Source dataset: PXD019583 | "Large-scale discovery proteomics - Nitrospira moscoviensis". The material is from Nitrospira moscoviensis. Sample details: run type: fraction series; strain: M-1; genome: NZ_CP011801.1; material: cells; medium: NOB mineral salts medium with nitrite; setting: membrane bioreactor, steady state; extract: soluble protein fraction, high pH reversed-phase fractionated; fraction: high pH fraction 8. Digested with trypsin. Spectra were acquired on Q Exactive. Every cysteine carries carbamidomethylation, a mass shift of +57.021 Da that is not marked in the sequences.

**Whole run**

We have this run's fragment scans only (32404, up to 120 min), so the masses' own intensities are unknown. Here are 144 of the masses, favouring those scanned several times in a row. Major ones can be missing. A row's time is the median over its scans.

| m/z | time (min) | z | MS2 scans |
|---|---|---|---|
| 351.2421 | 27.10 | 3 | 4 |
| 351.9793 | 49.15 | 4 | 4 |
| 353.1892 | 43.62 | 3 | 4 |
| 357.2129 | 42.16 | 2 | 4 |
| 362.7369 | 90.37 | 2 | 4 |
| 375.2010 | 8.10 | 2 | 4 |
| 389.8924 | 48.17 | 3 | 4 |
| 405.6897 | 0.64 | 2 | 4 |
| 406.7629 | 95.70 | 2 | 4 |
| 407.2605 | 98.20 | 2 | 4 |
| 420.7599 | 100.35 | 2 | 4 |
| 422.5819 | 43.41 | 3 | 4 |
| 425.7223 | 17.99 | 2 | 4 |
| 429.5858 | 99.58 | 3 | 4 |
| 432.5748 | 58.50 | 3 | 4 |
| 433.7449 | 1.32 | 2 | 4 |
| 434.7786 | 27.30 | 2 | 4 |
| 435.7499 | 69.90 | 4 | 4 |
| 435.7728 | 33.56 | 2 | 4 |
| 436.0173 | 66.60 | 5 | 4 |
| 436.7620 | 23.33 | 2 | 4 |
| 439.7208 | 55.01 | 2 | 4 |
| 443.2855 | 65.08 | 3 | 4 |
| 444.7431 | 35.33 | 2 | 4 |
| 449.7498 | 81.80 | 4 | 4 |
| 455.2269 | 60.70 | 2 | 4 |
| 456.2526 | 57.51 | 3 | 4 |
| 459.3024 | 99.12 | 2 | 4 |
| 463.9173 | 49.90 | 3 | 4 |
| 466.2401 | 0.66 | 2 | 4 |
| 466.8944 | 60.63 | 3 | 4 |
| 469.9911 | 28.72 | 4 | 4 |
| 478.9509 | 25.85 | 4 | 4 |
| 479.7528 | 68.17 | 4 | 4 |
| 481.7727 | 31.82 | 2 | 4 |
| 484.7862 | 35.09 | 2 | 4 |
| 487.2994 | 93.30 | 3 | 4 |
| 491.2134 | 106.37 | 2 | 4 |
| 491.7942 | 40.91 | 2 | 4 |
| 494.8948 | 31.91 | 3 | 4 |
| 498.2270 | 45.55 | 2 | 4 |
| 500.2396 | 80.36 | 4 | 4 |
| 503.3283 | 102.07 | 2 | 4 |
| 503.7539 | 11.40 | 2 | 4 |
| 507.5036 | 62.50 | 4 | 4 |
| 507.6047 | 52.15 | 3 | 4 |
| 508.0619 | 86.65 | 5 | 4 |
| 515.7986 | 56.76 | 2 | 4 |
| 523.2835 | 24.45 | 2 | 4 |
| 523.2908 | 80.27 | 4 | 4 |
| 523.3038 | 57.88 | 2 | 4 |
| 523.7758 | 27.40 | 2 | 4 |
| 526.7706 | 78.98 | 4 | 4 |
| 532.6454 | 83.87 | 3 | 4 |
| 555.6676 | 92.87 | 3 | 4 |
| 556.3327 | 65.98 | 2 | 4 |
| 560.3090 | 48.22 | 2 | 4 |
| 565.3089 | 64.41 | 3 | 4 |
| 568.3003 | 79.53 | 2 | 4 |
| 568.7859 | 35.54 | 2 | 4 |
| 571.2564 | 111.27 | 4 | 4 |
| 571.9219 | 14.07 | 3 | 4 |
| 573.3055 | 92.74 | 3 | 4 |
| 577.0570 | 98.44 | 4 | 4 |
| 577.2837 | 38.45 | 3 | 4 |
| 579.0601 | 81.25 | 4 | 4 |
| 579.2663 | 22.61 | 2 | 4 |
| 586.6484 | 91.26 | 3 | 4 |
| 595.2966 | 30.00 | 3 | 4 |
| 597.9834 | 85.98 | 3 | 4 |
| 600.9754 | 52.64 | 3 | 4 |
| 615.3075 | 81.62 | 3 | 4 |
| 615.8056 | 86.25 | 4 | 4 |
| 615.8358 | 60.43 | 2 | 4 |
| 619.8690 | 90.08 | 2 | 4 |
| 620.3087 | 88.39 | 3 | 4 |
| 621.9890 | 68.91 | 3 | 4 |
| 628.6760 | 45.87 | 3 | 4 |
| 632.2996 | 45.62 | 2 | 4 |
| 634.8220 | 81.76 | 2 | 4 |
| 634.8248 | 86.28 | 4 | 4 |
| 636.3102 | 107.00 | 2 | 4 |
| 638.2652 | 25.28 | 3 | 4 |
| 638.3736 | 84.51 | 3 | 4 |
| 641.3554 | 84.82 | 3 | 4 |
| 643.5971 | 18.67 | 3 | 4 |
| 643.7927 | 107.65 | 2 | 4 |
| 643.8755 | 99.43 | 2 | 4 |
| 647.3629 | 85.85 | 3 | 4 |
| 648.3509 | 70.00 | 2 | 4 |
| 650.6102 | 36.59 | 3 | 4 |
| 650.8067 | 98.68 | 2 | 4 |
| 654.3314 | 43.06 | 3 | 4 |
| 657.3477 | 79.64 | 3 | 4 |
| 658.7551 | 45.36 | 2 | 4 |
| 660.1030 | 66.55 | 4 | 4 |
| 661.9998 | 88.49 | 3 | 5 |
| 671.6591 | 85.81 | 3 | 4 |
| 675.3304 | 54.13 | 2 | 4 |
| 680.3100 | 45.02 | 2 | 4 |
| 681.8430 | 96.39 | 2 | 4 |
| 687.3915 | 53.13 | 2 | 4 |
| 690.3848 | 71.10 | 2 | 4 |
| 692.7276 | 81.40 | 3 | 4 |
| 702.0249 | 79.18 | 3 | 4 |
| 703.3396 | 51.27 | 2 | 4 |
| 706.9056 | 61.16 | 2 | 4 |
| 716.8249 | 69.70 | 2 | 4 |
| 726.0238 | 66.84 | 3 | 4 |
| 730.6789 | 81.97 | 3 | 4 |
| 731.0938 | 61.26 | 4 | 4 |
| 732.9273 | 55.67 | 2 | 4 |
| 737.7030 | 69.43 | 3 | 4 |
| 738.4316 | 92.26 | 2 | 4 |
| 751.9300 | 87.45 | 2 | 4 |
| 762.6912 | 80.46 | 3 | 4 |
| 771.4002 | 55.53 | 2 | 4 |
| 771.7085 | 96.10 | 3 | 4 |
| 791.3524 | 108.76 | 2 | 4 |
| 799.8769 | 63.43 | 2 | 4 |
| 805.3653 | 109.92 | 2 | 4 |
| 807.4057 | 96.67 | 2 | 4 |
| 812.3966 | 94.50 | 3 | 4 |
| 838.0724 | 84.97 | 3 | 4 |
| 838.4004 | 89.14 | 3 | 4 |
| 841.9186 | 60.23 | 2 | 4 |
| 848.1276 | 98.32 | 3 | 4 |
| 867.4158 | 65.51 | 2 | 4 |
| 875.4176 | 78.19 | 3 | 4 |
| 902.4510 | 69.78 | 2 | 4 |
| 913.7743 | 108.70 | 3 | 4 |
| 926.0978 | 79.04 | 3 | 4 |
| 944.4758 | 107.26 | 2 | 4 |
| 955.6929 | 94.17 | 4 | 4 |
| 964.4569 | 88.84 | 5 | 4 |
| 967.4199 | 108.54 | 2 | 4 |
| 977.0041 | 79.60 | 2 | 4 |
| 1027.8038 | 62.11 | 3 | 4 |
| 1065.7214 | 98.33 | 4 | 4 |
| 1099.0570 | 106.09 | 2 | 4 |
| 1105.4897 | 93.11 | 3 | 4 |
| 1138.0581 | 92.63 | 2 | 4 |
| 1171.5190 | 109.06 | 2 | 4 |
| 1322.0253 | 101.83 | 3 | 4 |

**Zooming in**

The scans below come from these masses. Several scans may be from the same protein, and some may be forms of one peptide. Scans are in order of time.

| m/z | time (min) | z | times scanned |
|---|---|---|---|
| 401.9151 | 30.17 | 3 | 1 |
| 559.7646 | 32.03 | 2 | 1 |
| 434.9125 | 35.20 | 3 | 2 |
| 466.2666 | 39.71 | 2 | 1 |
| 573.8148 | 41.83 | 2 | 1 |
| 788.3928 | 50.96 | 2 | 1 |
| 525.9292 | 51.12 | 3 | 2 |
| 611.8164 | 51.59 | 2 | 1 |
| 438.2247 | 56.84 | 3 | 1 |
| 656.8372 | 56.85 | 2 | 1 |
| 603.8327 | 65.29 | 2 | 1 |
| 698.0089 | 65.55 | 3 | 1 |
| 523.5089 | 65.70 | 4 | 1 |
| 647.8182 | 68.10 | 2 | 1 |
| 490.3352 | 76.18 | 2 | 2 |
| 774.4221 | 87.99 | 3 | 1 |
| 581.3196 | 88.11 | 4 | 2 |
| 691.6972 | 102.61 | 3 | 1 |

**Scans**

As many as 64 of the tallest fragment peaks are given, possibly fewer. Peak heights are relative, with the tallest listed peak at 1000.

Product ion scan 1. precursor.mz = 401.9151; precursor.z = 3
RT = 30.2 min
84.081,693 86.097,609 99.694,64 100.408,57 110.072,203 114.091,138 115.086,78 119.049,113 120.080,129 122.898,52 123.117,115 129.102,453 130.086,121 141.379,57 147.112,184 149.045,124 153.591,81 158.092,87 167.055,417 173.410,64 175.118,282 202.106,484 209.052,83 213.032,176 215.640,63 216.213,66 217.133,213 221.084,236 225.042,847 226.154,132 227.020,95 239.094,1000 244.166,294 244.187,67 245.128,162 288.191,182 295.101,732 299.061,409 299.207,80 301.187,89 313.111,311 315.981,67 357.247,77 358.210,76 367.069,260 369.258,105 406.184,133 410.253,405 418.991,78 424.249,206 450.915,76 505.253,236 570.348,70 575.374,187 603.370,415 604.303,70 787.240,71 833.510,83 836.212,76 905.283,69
Peak assignments:
84.081,imm K-NH3
86.097,imm L/I
110.072,imm H
120.080,imm F
129.102,y(1)-H2O+
130.086,y(1)-NH3+
147.112,y(1)+
226.154,y(2)-H2O+
244.166,y(2)+
301.187,y(5)++
357.247,y(3)+
369.258,b(3)+
424.249,b(7)++
575.374,a(5)+
603.370,b(5)+
Interpretation: VLRPHPFLPK (confidence 99%)
Source protein: Long-chain fatty acid-CoA ligase (fadD, A0A0K2GFN8)

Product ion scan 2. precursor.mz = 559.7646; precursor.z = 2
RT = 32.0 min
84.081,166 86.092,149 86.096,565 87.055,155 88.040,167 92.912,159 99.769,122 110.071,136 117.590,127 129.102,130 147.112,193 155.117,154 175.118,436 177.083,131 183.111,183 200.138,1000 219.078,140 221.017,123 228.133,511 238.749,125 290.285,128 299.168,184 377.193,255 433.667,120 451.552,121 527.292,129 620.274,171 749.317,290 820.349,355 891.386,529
Peak assignments:
86.096,imm L/I
87.055,a(1)+
88.040,imm D
175.118,y(1)+
200.138,a(2)+
228.133,b(2)+
299.168,b(3)+
377.193,y(3)+
620.274,y(6)+
749.317,y(7)+
820.349,y(8)+
891.386,y(9)+
Interpretation: NLAAEGADMAR (confidence 99%)
Source protein: UDP-N-acetylglucosamine 2-epimerase-like protein (NITMOv2_3399, A0A0K2GFR0)

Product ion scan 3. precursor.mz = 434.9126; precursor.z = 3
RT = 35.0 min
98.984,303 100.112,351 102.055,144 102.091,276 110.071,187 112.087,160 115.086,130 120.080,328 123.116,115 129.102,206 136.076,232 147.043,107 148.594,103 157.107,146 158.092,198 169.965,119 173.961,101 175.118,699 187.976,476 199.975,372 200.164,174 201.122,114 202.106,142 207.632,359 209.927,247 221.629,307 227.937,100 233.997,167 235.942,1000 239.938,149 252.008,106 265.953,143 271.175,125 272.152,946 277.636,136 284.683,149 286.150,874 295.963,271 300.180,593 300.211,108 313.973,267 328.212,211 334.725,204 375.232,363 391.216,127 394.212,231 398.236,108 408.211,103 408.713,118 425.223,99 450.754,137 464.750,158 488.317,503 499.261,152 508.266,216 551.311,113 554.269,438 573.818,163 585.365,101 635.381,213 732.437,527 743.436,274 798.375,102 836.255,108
Peak assignments:
102.055,imm E
112.087,imm R-NH3
120.080,imm F
148.594,b(2)-NH3++
157.107,b(2)++
158.092,y(1)-NH3+
175.118,y(1)+
221.629,b(3)++
271.175,y(2)-NH3+
277.636,b(4)-NH3++
286.150,b(4)++
375.232,y(3)+
408.211,b(6)++
425.223,b(3)-NH3+
464.750,b(7)++
488.317,y(4)+
499.261,b(8)-H2O++
508.266,b(8)++
554.269,b(4)-NH3+
573.818,y(9)++
635.381,y(5)+
732.437,y(6)+
Interpretation: RREEPFLSLR (confidence 99%)
Source protein: YokE-like PH domain-containing protein (NITMOv2_0928, A0A0K2G9U2)

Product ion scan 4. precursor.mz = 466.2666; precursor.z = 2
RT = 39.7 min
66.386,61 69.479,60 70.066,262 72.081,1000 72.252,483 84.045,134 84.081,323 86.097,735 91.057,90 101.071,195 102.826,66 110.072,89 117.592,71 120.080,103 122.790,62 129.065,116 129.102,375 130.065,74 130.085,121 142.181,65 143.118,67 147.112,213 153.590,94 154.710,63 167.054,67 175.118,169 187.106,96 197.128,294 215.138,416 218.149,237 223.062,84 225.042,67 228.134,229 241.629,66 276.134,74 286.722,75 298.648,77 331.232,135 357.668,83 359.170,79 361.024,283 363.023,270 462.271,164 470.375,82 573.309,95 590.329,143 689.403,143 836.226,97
Peak assignments:
72.081,imm V
84.045,imm E-H2O
84.081,imm K-NH3
86.097,imm L/I
101.071,imm Q
129.102,y(1)-H2O+
130.085,y(1)-NH3+
147.112,y(1)+
215.138,a(2)+
218.149,y(2)+
228.134,internal VQ
331.232,y(3)+
462.271,y(4)+
573.309,y(5)-NH3+
590.329,y(5)+
689.403,y(6)+
Interpretation: EIVQMLAK (confidence 99%)
Source protein: Long-chain fatty acid-CoA ligase (fadD, A0A0K2GFN8)

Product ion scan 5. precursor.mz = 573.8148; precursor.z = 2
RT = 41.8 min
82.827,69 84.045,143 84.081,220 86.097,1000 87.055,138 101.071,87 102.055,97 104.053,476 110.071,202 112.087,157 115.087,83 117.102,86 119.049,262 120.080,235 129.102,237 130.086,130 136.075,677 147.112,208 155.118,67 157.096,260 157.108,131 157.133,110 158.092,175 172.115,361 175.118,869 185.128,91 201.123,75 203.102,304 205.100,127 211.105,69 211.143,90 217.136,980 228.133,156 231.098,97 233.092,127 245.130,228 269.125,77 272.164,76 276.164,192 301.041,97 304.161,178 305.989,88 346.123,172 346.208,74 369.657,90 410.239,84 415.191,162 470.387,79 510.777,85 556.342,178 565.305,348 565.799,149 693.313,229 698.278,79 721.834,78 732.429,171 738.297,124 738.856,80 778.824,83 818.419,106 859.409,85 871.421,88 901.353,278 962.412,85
Peak assignments:
84.045,imm E-H2O
86.097,imm L/I
102.055,imm E
112.087,imm R-NH3
120.080,imm F
157.108,y(1)-H2O+
158.092,y(1)-NH3+
175.118,y(1)+
269.125,b(2)-NH3+
415.191,b(3)+
565.305,prec-NH3++
732.429,y(6)+
Interpretation: REEPFLSLR (confidence 75%); alternatively something unlisted (confidence 25%)
Source protein: YokE-like PH domain-containing protein (NITMOv2_0928, A0A0K2G9U2), if the peptide is right

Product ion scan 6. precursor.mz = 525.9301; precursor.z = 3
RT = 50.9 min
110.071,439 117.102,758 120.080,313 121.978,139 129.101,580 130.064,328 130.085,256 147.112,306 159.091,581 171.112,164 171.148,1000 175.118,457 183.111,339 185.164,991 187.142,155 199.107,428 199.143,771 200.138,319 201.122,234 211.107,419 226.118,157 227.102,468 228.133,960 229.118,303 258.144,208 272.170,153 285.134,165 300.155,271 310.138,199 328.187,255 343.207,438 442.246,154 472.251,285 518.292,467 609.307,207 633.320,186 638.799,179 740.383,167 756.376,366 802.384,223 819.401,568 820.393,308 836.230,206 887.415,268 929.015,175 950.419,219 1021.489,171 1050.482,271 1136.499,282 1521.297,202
Peak assignments:
129.101,y(1)-H2O+
130.085,y(1)-NH3+
147.112,y(1)+
159.091,imm W
200.138,a(2)+
211.107,b(2)-NH3+
228.133,b(2)+
258.144,y(2)-H2O+
300.155,internal IDA
328.187,internal VID
518.292,y(4)+
633.320,y(5)+
802.384,y(6)-NH3+
819.401,y(6)+
1021.489,y(8)+
1136.499,y(9)+
Interpretation: VQVIDAMWDNKEK (confidence 99%)
Source protein: YokE-like PH domain-containing protein (NITMOv2_0928, A0A0K2G9U2)

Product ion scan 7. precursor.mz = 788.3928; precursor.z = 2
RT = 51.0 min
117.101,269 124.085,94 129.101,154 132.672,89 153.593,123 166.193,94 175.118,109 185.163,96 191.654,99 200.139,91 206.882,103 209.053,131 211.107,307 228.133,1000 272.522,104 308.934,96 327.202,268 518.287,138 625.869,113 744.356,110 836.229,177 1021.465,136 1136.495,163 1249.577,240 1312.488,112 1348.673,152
The same neutral mass as scan 6, at another charge and at about the same time. The peaks in common include scan 6's b(2)+, y(4)+ and y(9)+.
Peak assignments:
129.101,y(1)-H2O+
200.139,a(2)+
211.107,b(2)-NH3+
228.133,b(2)+
327.202,b(3)+
518.287,y(4)+
1021.465,y(8)+
1136.495,y(9)+
1249.577,y(10)+
Interpretation: VQVIDAMWDNKEK (confidence 90%)
Source protein: YokE-like PH domain-containing protein (NITMOv2_0928, A0A0K2G9U2)

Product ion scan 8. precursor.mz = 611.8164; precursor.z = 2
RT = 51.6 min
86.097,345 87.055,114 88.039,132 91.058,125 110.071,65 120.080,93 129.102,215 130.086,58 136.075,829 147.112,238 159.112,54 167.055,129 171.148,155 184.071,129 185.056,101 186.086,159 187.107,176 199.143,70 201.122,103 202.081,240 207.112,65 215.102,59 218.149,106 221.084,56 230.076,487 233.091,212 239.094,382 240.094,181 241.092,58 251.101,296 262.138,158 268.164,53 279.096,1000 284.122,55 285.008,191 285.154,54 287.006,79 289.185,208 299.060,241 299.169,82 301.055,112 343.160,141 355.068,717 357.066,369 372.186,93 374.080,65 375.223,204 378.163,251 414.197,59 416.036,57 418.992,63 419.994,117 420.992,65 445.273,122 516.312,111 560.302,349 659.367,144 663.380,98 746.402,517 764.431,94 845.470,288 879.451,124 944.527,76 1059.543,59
Peak assignments:
86.097,imm L/I
88.039,imm D
129.102,y(1)-H2O+
130.086,y(1)-NH3+
136.075,imm Y
147.112,y(1)+
159.112,internal VS-CO
171.148,internal VV-CO
186.086,internal GQ
187.107,internal VS
199.143,internal VV
215.102,internal DV
251.101,a(2)+
262.138,y(2)+
279.096,b(2)+
285.154,internal VGQ
299.169,internal GQL
372.186,internal SVGQ
375.223,y(3)+
378.163,b(3)+
414.197,internal GQLD
560.302,y(5)+
659.367,y(6)+
746.402,y(7)+
845.470,y(8)+
Interpretation: YDVVSVGQLDK (confidence 99%)
Source protein: YokE-like PH domain-containing protein (NITMOv2_0928, A0A0K2G9U2)

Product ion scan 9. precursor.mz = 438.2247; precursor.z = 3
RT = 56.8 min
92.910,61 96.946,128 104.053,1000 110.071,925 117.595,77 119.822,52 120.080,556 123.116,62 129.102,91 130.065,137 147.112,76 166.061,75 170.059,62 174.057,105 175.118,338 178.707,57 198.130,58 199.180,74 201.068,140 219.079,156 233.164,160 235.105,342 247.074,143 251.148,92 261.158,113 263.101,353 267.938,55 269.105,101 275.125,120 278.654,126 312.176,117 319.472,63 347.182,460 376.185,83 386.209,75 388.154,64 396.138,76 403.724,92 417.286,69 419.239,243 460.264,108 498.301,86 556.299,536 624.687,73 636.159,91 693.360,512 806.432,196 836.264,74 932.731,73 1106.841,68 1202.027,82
Peak assignments:
104.053,imm M
110.071,imm H
120.080,imm F
175.118,y(1)+
219.079,a(2)+
233.164,internal FL-CO
235.105,internal DF-CO
247.074,b(2)+
251.148,internal LH
261.158,internal FL
263.101,internal DF
269.105,internal HM
275.125,internal HH
278.654,y(4)++
347.182,y(5)++
376.185,internal DFL
403.724,y(6)++
419.239,y(3)+
460.264,y(7)++
556.299,y(4)+
693.360,y(5)+
806.432,y(6)+
Interpretation: MDFLLHHMLR (confidence 99%)
Source protein: Long-chain fatty acid-CoA ligase (fadD, A0A0K2GFN8)

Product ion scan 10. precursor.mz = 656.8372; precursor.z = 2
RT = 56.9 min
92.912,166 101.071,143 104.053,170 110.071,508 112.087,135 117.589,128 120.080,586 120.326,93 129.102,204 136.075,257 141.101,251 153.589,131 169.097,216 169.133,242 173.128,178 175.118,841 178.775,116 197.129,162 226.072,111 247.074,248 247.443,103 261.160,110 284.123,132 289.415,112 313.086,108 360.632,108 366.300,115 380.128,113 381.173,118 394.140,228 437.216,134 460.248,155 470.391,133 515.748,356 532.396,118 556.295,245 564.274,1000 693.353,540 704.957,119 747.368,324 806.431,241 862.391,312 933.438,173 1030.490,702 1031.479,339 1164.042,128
Peak assignments:
112.087,imm R-NH3
175.118,y(1)+
284.123,internal PAD
381.173,internal PPAD
460.248,y(4)+
515.748,y(9)++
564.274,y(10)++
747.368,y(6)+
933.438,y(8)+
1030.490,y(9)+
Interpretation: IAPPADWTAVDR at M+1 (confidence 90%); alternatively MDFLLHHMLR (confidence 5%)

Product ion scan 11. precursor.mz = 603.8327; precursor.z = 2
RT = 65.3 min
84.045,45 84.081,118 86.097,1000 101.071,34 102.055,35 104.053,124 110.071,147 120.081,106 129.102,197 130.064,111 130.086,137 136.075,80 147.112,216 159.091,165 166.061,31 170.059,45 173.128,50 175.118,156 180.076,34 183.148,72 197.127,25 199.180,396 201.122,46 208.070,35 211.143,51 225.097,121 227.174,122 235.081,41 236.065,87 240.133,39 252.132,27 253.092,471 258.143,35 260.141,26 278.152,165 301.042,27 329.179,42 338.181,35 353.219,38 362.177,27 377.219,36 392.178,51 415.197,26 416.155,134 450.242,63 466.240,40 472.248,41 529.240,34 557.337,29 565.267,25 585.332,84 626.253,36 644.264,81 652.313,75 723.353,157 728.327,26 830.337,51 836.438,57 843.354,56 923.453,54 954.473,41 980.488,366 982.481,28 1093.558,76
Peak assignments:
84.045,imm Q-NH3
86.097,imm L/I
101.071,imm Q
136.075,imm Y
159.091,imm W
173.128,internal SL-CO
175.118,y(1)+
199.180,a(2)+
201.122,internal SL
227.174,b(2)+
240.133,internal LGS-H2O
258.143,internal LGS
329.179,internal GSLA
338.181,y(2)+
353.219,b(4)-H2O+
362.177,y(5)++
466.240,y(3)+
652.313,y(4)+
723.353,y(5)+
836.438,y(6)+
980.488,y(8)+
1093.558,y(9)+
Interpretation: ILGSLAWQYR (confidence 99%)
Source protein: DNA polymerase III subunit delta (holA, A0A0K2GJ29)
Likely also present: DHYLDWVMK (2+), giving y(1)+ 147.112, b(2)+ 253.092, y(2)+ 278.152, y(3)+ 377.219, b(3)+ 416.155, b(4)+ 529.240, b(5)+ 644.264, b(6)+ 830.337, y(7)+ 954.473

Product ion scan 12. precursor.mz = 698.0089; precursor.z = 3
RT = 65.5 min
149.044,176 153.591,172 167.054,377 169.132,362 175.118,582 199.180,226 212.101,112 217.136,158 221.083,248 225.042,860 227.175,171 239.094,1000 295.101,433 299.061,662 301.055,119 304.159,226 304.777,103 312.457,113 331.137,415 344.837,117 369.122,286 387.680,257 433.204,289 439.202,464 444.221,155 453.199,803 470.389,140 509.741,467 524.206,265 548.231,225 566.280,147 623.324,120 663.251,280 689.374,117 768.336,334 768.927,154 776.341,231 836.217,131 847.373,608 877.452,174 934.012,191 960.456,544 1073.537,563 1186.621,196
Peak assignments:
175.118,y(1)+
199.180,internal LL-CO
217.136,a(2)+
227.175,internal LL
304.159,y(2)+
433.204,y(3)+
439.202,b(4)+
453.199,b(8)++
509.741,b(9)++
548.231,y(4)+
566.280,b(10)++
663.251,y(5)+
768.336,b(7)+
776.341,y(6)+
847.373,y(7)+
960.456,y(8)+
1073.537,y(9)+
1186.621,y(10)+
Interpretation: LMHGEEAHLLLALDDEER at M+1 (confidence 99%)
Source protein: YokE-like PH domain-containing protein (NITMOv2_0928, A0A0K2G9U2)

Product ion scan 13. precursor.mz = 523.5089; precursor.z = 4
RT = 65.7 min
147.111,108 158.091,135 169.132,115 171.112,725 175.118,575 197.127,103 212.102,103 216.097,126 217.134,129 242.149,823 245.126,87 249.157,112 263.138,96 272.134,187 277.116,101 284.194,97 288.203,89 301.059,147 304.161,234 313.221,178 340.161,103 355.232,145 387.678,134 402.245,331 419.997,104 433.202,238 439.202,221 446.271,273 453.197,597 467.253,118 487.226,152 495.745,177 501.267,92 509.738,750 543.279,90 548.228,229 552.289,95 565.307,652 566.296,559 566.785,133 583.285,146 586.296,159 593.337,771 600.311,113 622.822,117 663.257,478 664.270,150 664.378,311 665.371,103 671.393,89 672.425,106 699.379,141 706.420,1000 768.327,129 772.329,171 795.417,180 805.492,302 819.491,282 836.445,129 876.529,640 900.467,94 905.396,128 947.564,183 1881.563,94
Peak assignments:
158.091,y(1)-NH3+
175.118,y(1)+
217.134,a(2)+
245.126,b(2)+
304.161,y(2)+
340.161,b(9)+++
433.202,y(3)+
453.197,b(8)++
509.738,b(9)++
548.228,y(4)+
622.822,b(11)++
663.257,y(5)+
768.327,b(7)+
905.396,b(8)+
Interpretation: LMHGEEAHLLLALDDEER (confidence 99%)
Source protein: YokE-like PH domain-containing protein (NITMOv2_0928, A0A0K2G9U2)
Likely also present: VAAVLFALSR (2+), giving b(2)+ 171.112, b(3)+ 242.149, y(4)+ 446.271, y(5)+ 593.337, y(6)+ 706.420, y(7)+ 805.492, y(8)+ 876.529, y(9)+ 947.564

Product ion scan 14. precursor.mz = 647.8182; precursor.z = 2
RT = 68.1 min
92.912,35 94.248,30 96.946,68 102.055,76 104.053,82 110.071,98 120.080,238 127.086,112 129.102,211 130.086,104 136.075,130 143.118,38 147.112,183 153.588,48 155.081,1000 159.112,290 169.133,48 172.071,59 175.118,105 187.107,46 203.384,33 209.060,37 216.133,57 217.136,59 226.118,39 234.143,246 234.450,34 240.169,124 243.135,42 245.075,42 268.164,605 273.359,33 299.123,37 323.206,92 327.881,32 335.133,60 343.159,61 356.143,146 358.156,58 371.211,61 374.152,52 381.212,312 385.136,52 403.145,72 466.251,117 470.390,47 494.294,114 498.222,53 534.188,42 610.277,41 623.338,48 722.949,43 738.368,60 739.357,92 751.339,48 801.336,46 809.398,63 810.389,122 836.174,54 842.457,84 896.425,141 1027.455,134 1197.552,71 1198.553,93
Peak assignments:
102.055,imm E
104.053,imm M
120.080,imm F
127.086,a(2)+
129.102,y(1)-H2O+
130.086,y(1)-NH3+
147.112,y(1)+
155.081,b(2)+
216.133,y(2)-H2O+
234.143,y(2)+
240.169,a(3)+
243.135,internal EI
245.075,internal DE
268.164,b(3)+
358.156,internal DEI
381.212,y(3)+
403.145,internal SADE
494.294,y(4)+
623.338,y(5)+
738.368,y(6)+
801.336,b(8)+
809.398,y(7)+
896.425,y(8)+
Interpretation: PGLMSADEIFSK (confidence 99%)
Source protein: YokE-like PH domain-containing protein (NITMOv2_0928, A0A0K2G9U2)

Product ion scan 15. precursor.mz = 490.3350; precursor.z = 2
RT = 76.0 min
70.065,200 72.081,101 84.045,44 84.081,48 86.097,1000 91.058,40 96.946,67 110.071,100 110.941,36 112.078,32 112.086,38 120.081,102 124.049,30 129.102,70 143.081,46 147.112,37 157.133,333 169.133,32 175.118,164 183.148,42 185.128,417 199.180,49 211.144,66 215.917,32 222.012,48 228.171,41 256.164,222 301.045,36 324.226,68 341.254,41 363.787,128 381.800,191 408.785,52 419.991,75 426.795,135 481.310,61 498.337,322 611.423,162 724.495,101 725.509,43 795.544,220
Peak assignments:
70.065,imm P
86.097,imm L/I
112.086,imm R-NH3
143.081,internal AA
157.133,a(2)+
175.118,y(1)+
183.148,internal LP-CO
185.128,b(2)+
211.144,internal LP
228.171,a(3)+
256.164,b(3)+
324.226,internal LLP
481.310,y(4)-NH3+
498.337,y(4)+
611.423,y(5)+
724.495,y(6)+
795.544,y(7)+
Interpretation: LAALLPLLR (confidence 99%)
Source protein: Long-chain fatty acid-CoA ligase (fadD, A0A0K2GFN8)

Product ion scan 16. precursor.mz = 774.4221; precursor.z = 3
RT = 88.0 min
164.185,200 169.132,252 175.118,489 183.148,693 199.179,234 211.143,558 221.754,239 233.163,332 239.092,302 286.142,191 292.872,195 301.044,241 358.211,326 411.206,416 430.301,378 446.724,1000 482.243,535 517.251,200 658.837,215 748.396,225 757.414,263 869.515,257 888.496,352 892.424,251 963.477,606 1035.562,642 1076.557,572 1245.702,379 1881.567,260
Peak assignments:
183.148,internal LP-CO
211.143,internal LP
358.211,internal PLF
411.206,b(7)++
430.301,y(4)+
446.724,b(8)++
482.243,b(9)++
757.414,y(7)-H2O+
888.496,y(8)+
963.477,b(9)+
1035.562,y(9)+
1076.557,b(10)+
1245.702,y(11)+
Interpretation: FSHAHLQAALPLFLETDGLLK (confidence 90%)
Source protein: DNA polymerase III subunit delta (holA, A0A0K2GJ29)

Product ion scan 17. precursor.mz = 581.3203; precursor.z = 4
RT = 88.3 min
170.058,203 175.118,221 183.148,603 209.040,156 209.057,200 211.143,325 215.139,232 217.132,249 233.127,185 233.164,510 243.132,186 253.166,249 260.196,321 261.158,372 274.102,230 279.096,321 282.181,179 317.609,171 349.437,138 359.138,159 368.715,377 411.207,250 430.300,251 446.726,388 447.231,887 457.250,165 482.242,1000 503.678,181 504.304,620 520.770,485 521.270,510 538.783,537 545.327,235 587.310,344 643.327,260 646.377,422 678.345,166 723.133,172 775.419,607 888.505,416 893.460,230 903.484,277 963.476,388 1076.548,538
Peak assignments:
260.196,y(2)+
274.102,internal TDG
282.181,internal ALP
411.207,b(7)++
430.300,y(4)+
446.726,b(8)++
447.231,b(8)++ 13C
482.242,b(9)++
538.783,b(10)++
545.327,y(5)+
587.310,b(11)++
646.377,y(6)+
775.419,y(7)+
888.505,y(8)+
963.476,b(9)+
1076.548,b(10)+
Interpretation: FSHAHLQAALPLFLETDGLLK at M+1 (confidence 99%)
Source protein: DNA polymerase III subunit delta (holA, A0A0K2GJ29)

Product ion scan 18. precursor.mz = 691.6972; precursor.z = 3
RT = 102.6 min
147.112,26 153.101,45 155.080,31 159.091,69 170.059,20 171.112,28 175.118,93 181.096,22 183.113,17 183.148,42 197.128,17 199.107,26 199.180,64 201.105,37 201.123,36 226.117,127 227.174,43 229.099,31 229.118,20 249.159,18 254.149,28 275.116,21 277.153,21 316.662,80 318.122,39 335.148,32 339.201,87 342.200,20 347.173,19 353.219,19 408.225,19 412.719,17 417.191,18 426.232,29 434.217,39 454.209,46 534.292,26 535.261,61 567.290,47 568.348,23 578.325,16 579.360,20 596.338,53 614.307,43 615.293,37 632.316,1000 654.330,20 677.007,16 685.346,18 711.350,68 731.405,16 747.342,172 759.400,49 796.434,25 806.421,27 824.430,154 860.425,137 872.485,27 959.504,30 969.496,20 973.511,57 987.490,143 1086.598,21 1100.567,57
Peak assignments:
171.112,internal GL
175.118,y(1)+
181.096,internal PT-H2O
183.113,internal LS-H2O
199.107,internal PT
199.180,internal LI-CO
201.105,a(2)+
201.123,internal LS
226.117,internal PQ
227.174,internal LI
229.099,b(2)+
229.118,internal LD
249.159,internal LY-CO
277.153,internal LY
316.662,y(5)++
318.122,y(2)-NH3+
335.148,y(2)+
339.201,internal PQL
342.200,internal ILD
417.191,y(3)-NH3+
426.232,internal PQLS
434.217,y(3)+
454.209,b(4)+
535.261,y(4)+
567.290,b(5)+
596.338,internal PQLSGL
614.307,y(5)-H2O+
615.293,y(5)-NH3+
632.316,y(5)+
654.330,b(6)+
711.350,b(7)+
747.342,y(6)+
796.434,a(8)+
806.421,b(8)-H2O+
824.430,b(8)+
860.425,y(7)+
959.504,a(9)+
973.511,y(8)+
987.490,b(9)+
1086.598,y(9)+
1100.567,b(10)+
Interpretation: PMPQLSGLYLILDPTVCR (confidence 99%)
Source protein: Thiamine-phosphate synthase (thiE, A0A0K2GC15)

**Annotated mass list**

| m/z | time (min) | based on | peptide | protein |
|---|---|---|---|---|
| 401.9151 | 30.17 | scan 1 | VLRPHPFLPK | fadD |
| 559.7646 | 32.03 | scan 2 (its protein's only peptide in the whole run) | NLAAEGADMAR | UDP-N-acetylglucosamine 2-epimerase-like protein (A0A0K2GFR0) (rests on one peptide) |
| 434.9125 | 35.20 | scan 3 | RREEPFLSLR | YokE-like PH domain-containing protein (A0A0K2G9U2) |
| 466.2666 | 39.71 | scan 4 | EIVQMLAK | fadD |
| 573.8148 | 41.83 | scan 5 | REEPFLSLR (uncertain) | YokE-like PH domain-containing protein (A0A0K2G9U2), if the peptide is right |
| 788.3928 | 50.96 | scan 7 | VQVIDAMWDNKEK | YokE-like PH domain-containing protein (A0A0K2G9U2) |
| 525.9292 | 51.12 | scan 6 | VQVIDAMWDNKEK | YokE-like PH domain-containing protein (A0A0K2G9U2) |
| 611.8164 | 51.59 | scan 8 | YDVVSVGQLDK | YokE-like PH domain-containing protein (A0A0K2G9U2) |
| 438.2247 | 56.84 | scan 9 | MDFLLHHMLR | fadD |
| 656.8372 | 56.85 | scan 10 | IAPPADWTAVDR at M+1 | - |
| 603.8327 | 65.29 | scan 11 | ILGSLAWQYR | holA |
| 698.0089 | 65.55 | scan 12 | LMHGEEAHLLLALDDEER at M+1 | YokE-like PH domain-containing protein (A0A0K2G9U2) |
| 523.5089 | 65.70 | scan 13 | LMHGEEAHLLLALDDEER | YokE-like PH domain-containing protein (A0A0K2G9U2) |
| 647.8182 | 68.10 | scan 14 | PGLMSADEIFSK | YokE-like PH domain-containing protein (A0A0K2G9U2) |
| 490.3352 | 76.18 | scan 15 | LAALLPLLR | fadD |
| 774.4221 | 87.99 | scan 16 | FSHAHLQAALPLFLETDGLLK | holA |
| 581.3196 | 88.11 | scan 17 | FSHAHLQAALPLFLETDGLLK at M+1 | holA |
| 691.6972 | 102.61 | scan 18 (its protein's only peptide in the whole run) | PMPQLSGLYLILDPTVCR | thiE (rests on one peptide) |

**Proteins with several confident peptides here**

- Scans 1, 4, 9 and 15: 4 peptides of Long-chain fatty acid-CoA ligase (fadD, A0A0K2GFN8). These scans cover residues 1-10, 111-119, 243-250 and 383-392 of its 525 residues.
- Scans 3, 6, 7, 8, 12, 13 and 14: 5 peptides of YokE-like PH domain-containing protein (NITMOv2_0928, A0A0K2G9U2). These scans cover residues 2-13 and 91-142 of its 160 residues. Scan 5 may belong here too.
- Scans 11, 16 and 17: 2 peptides of DNA polymerase III subunit delta (holA, A0A0K2GJ29). These scans cover residues 246-255 and 291-311 of its 370 residues.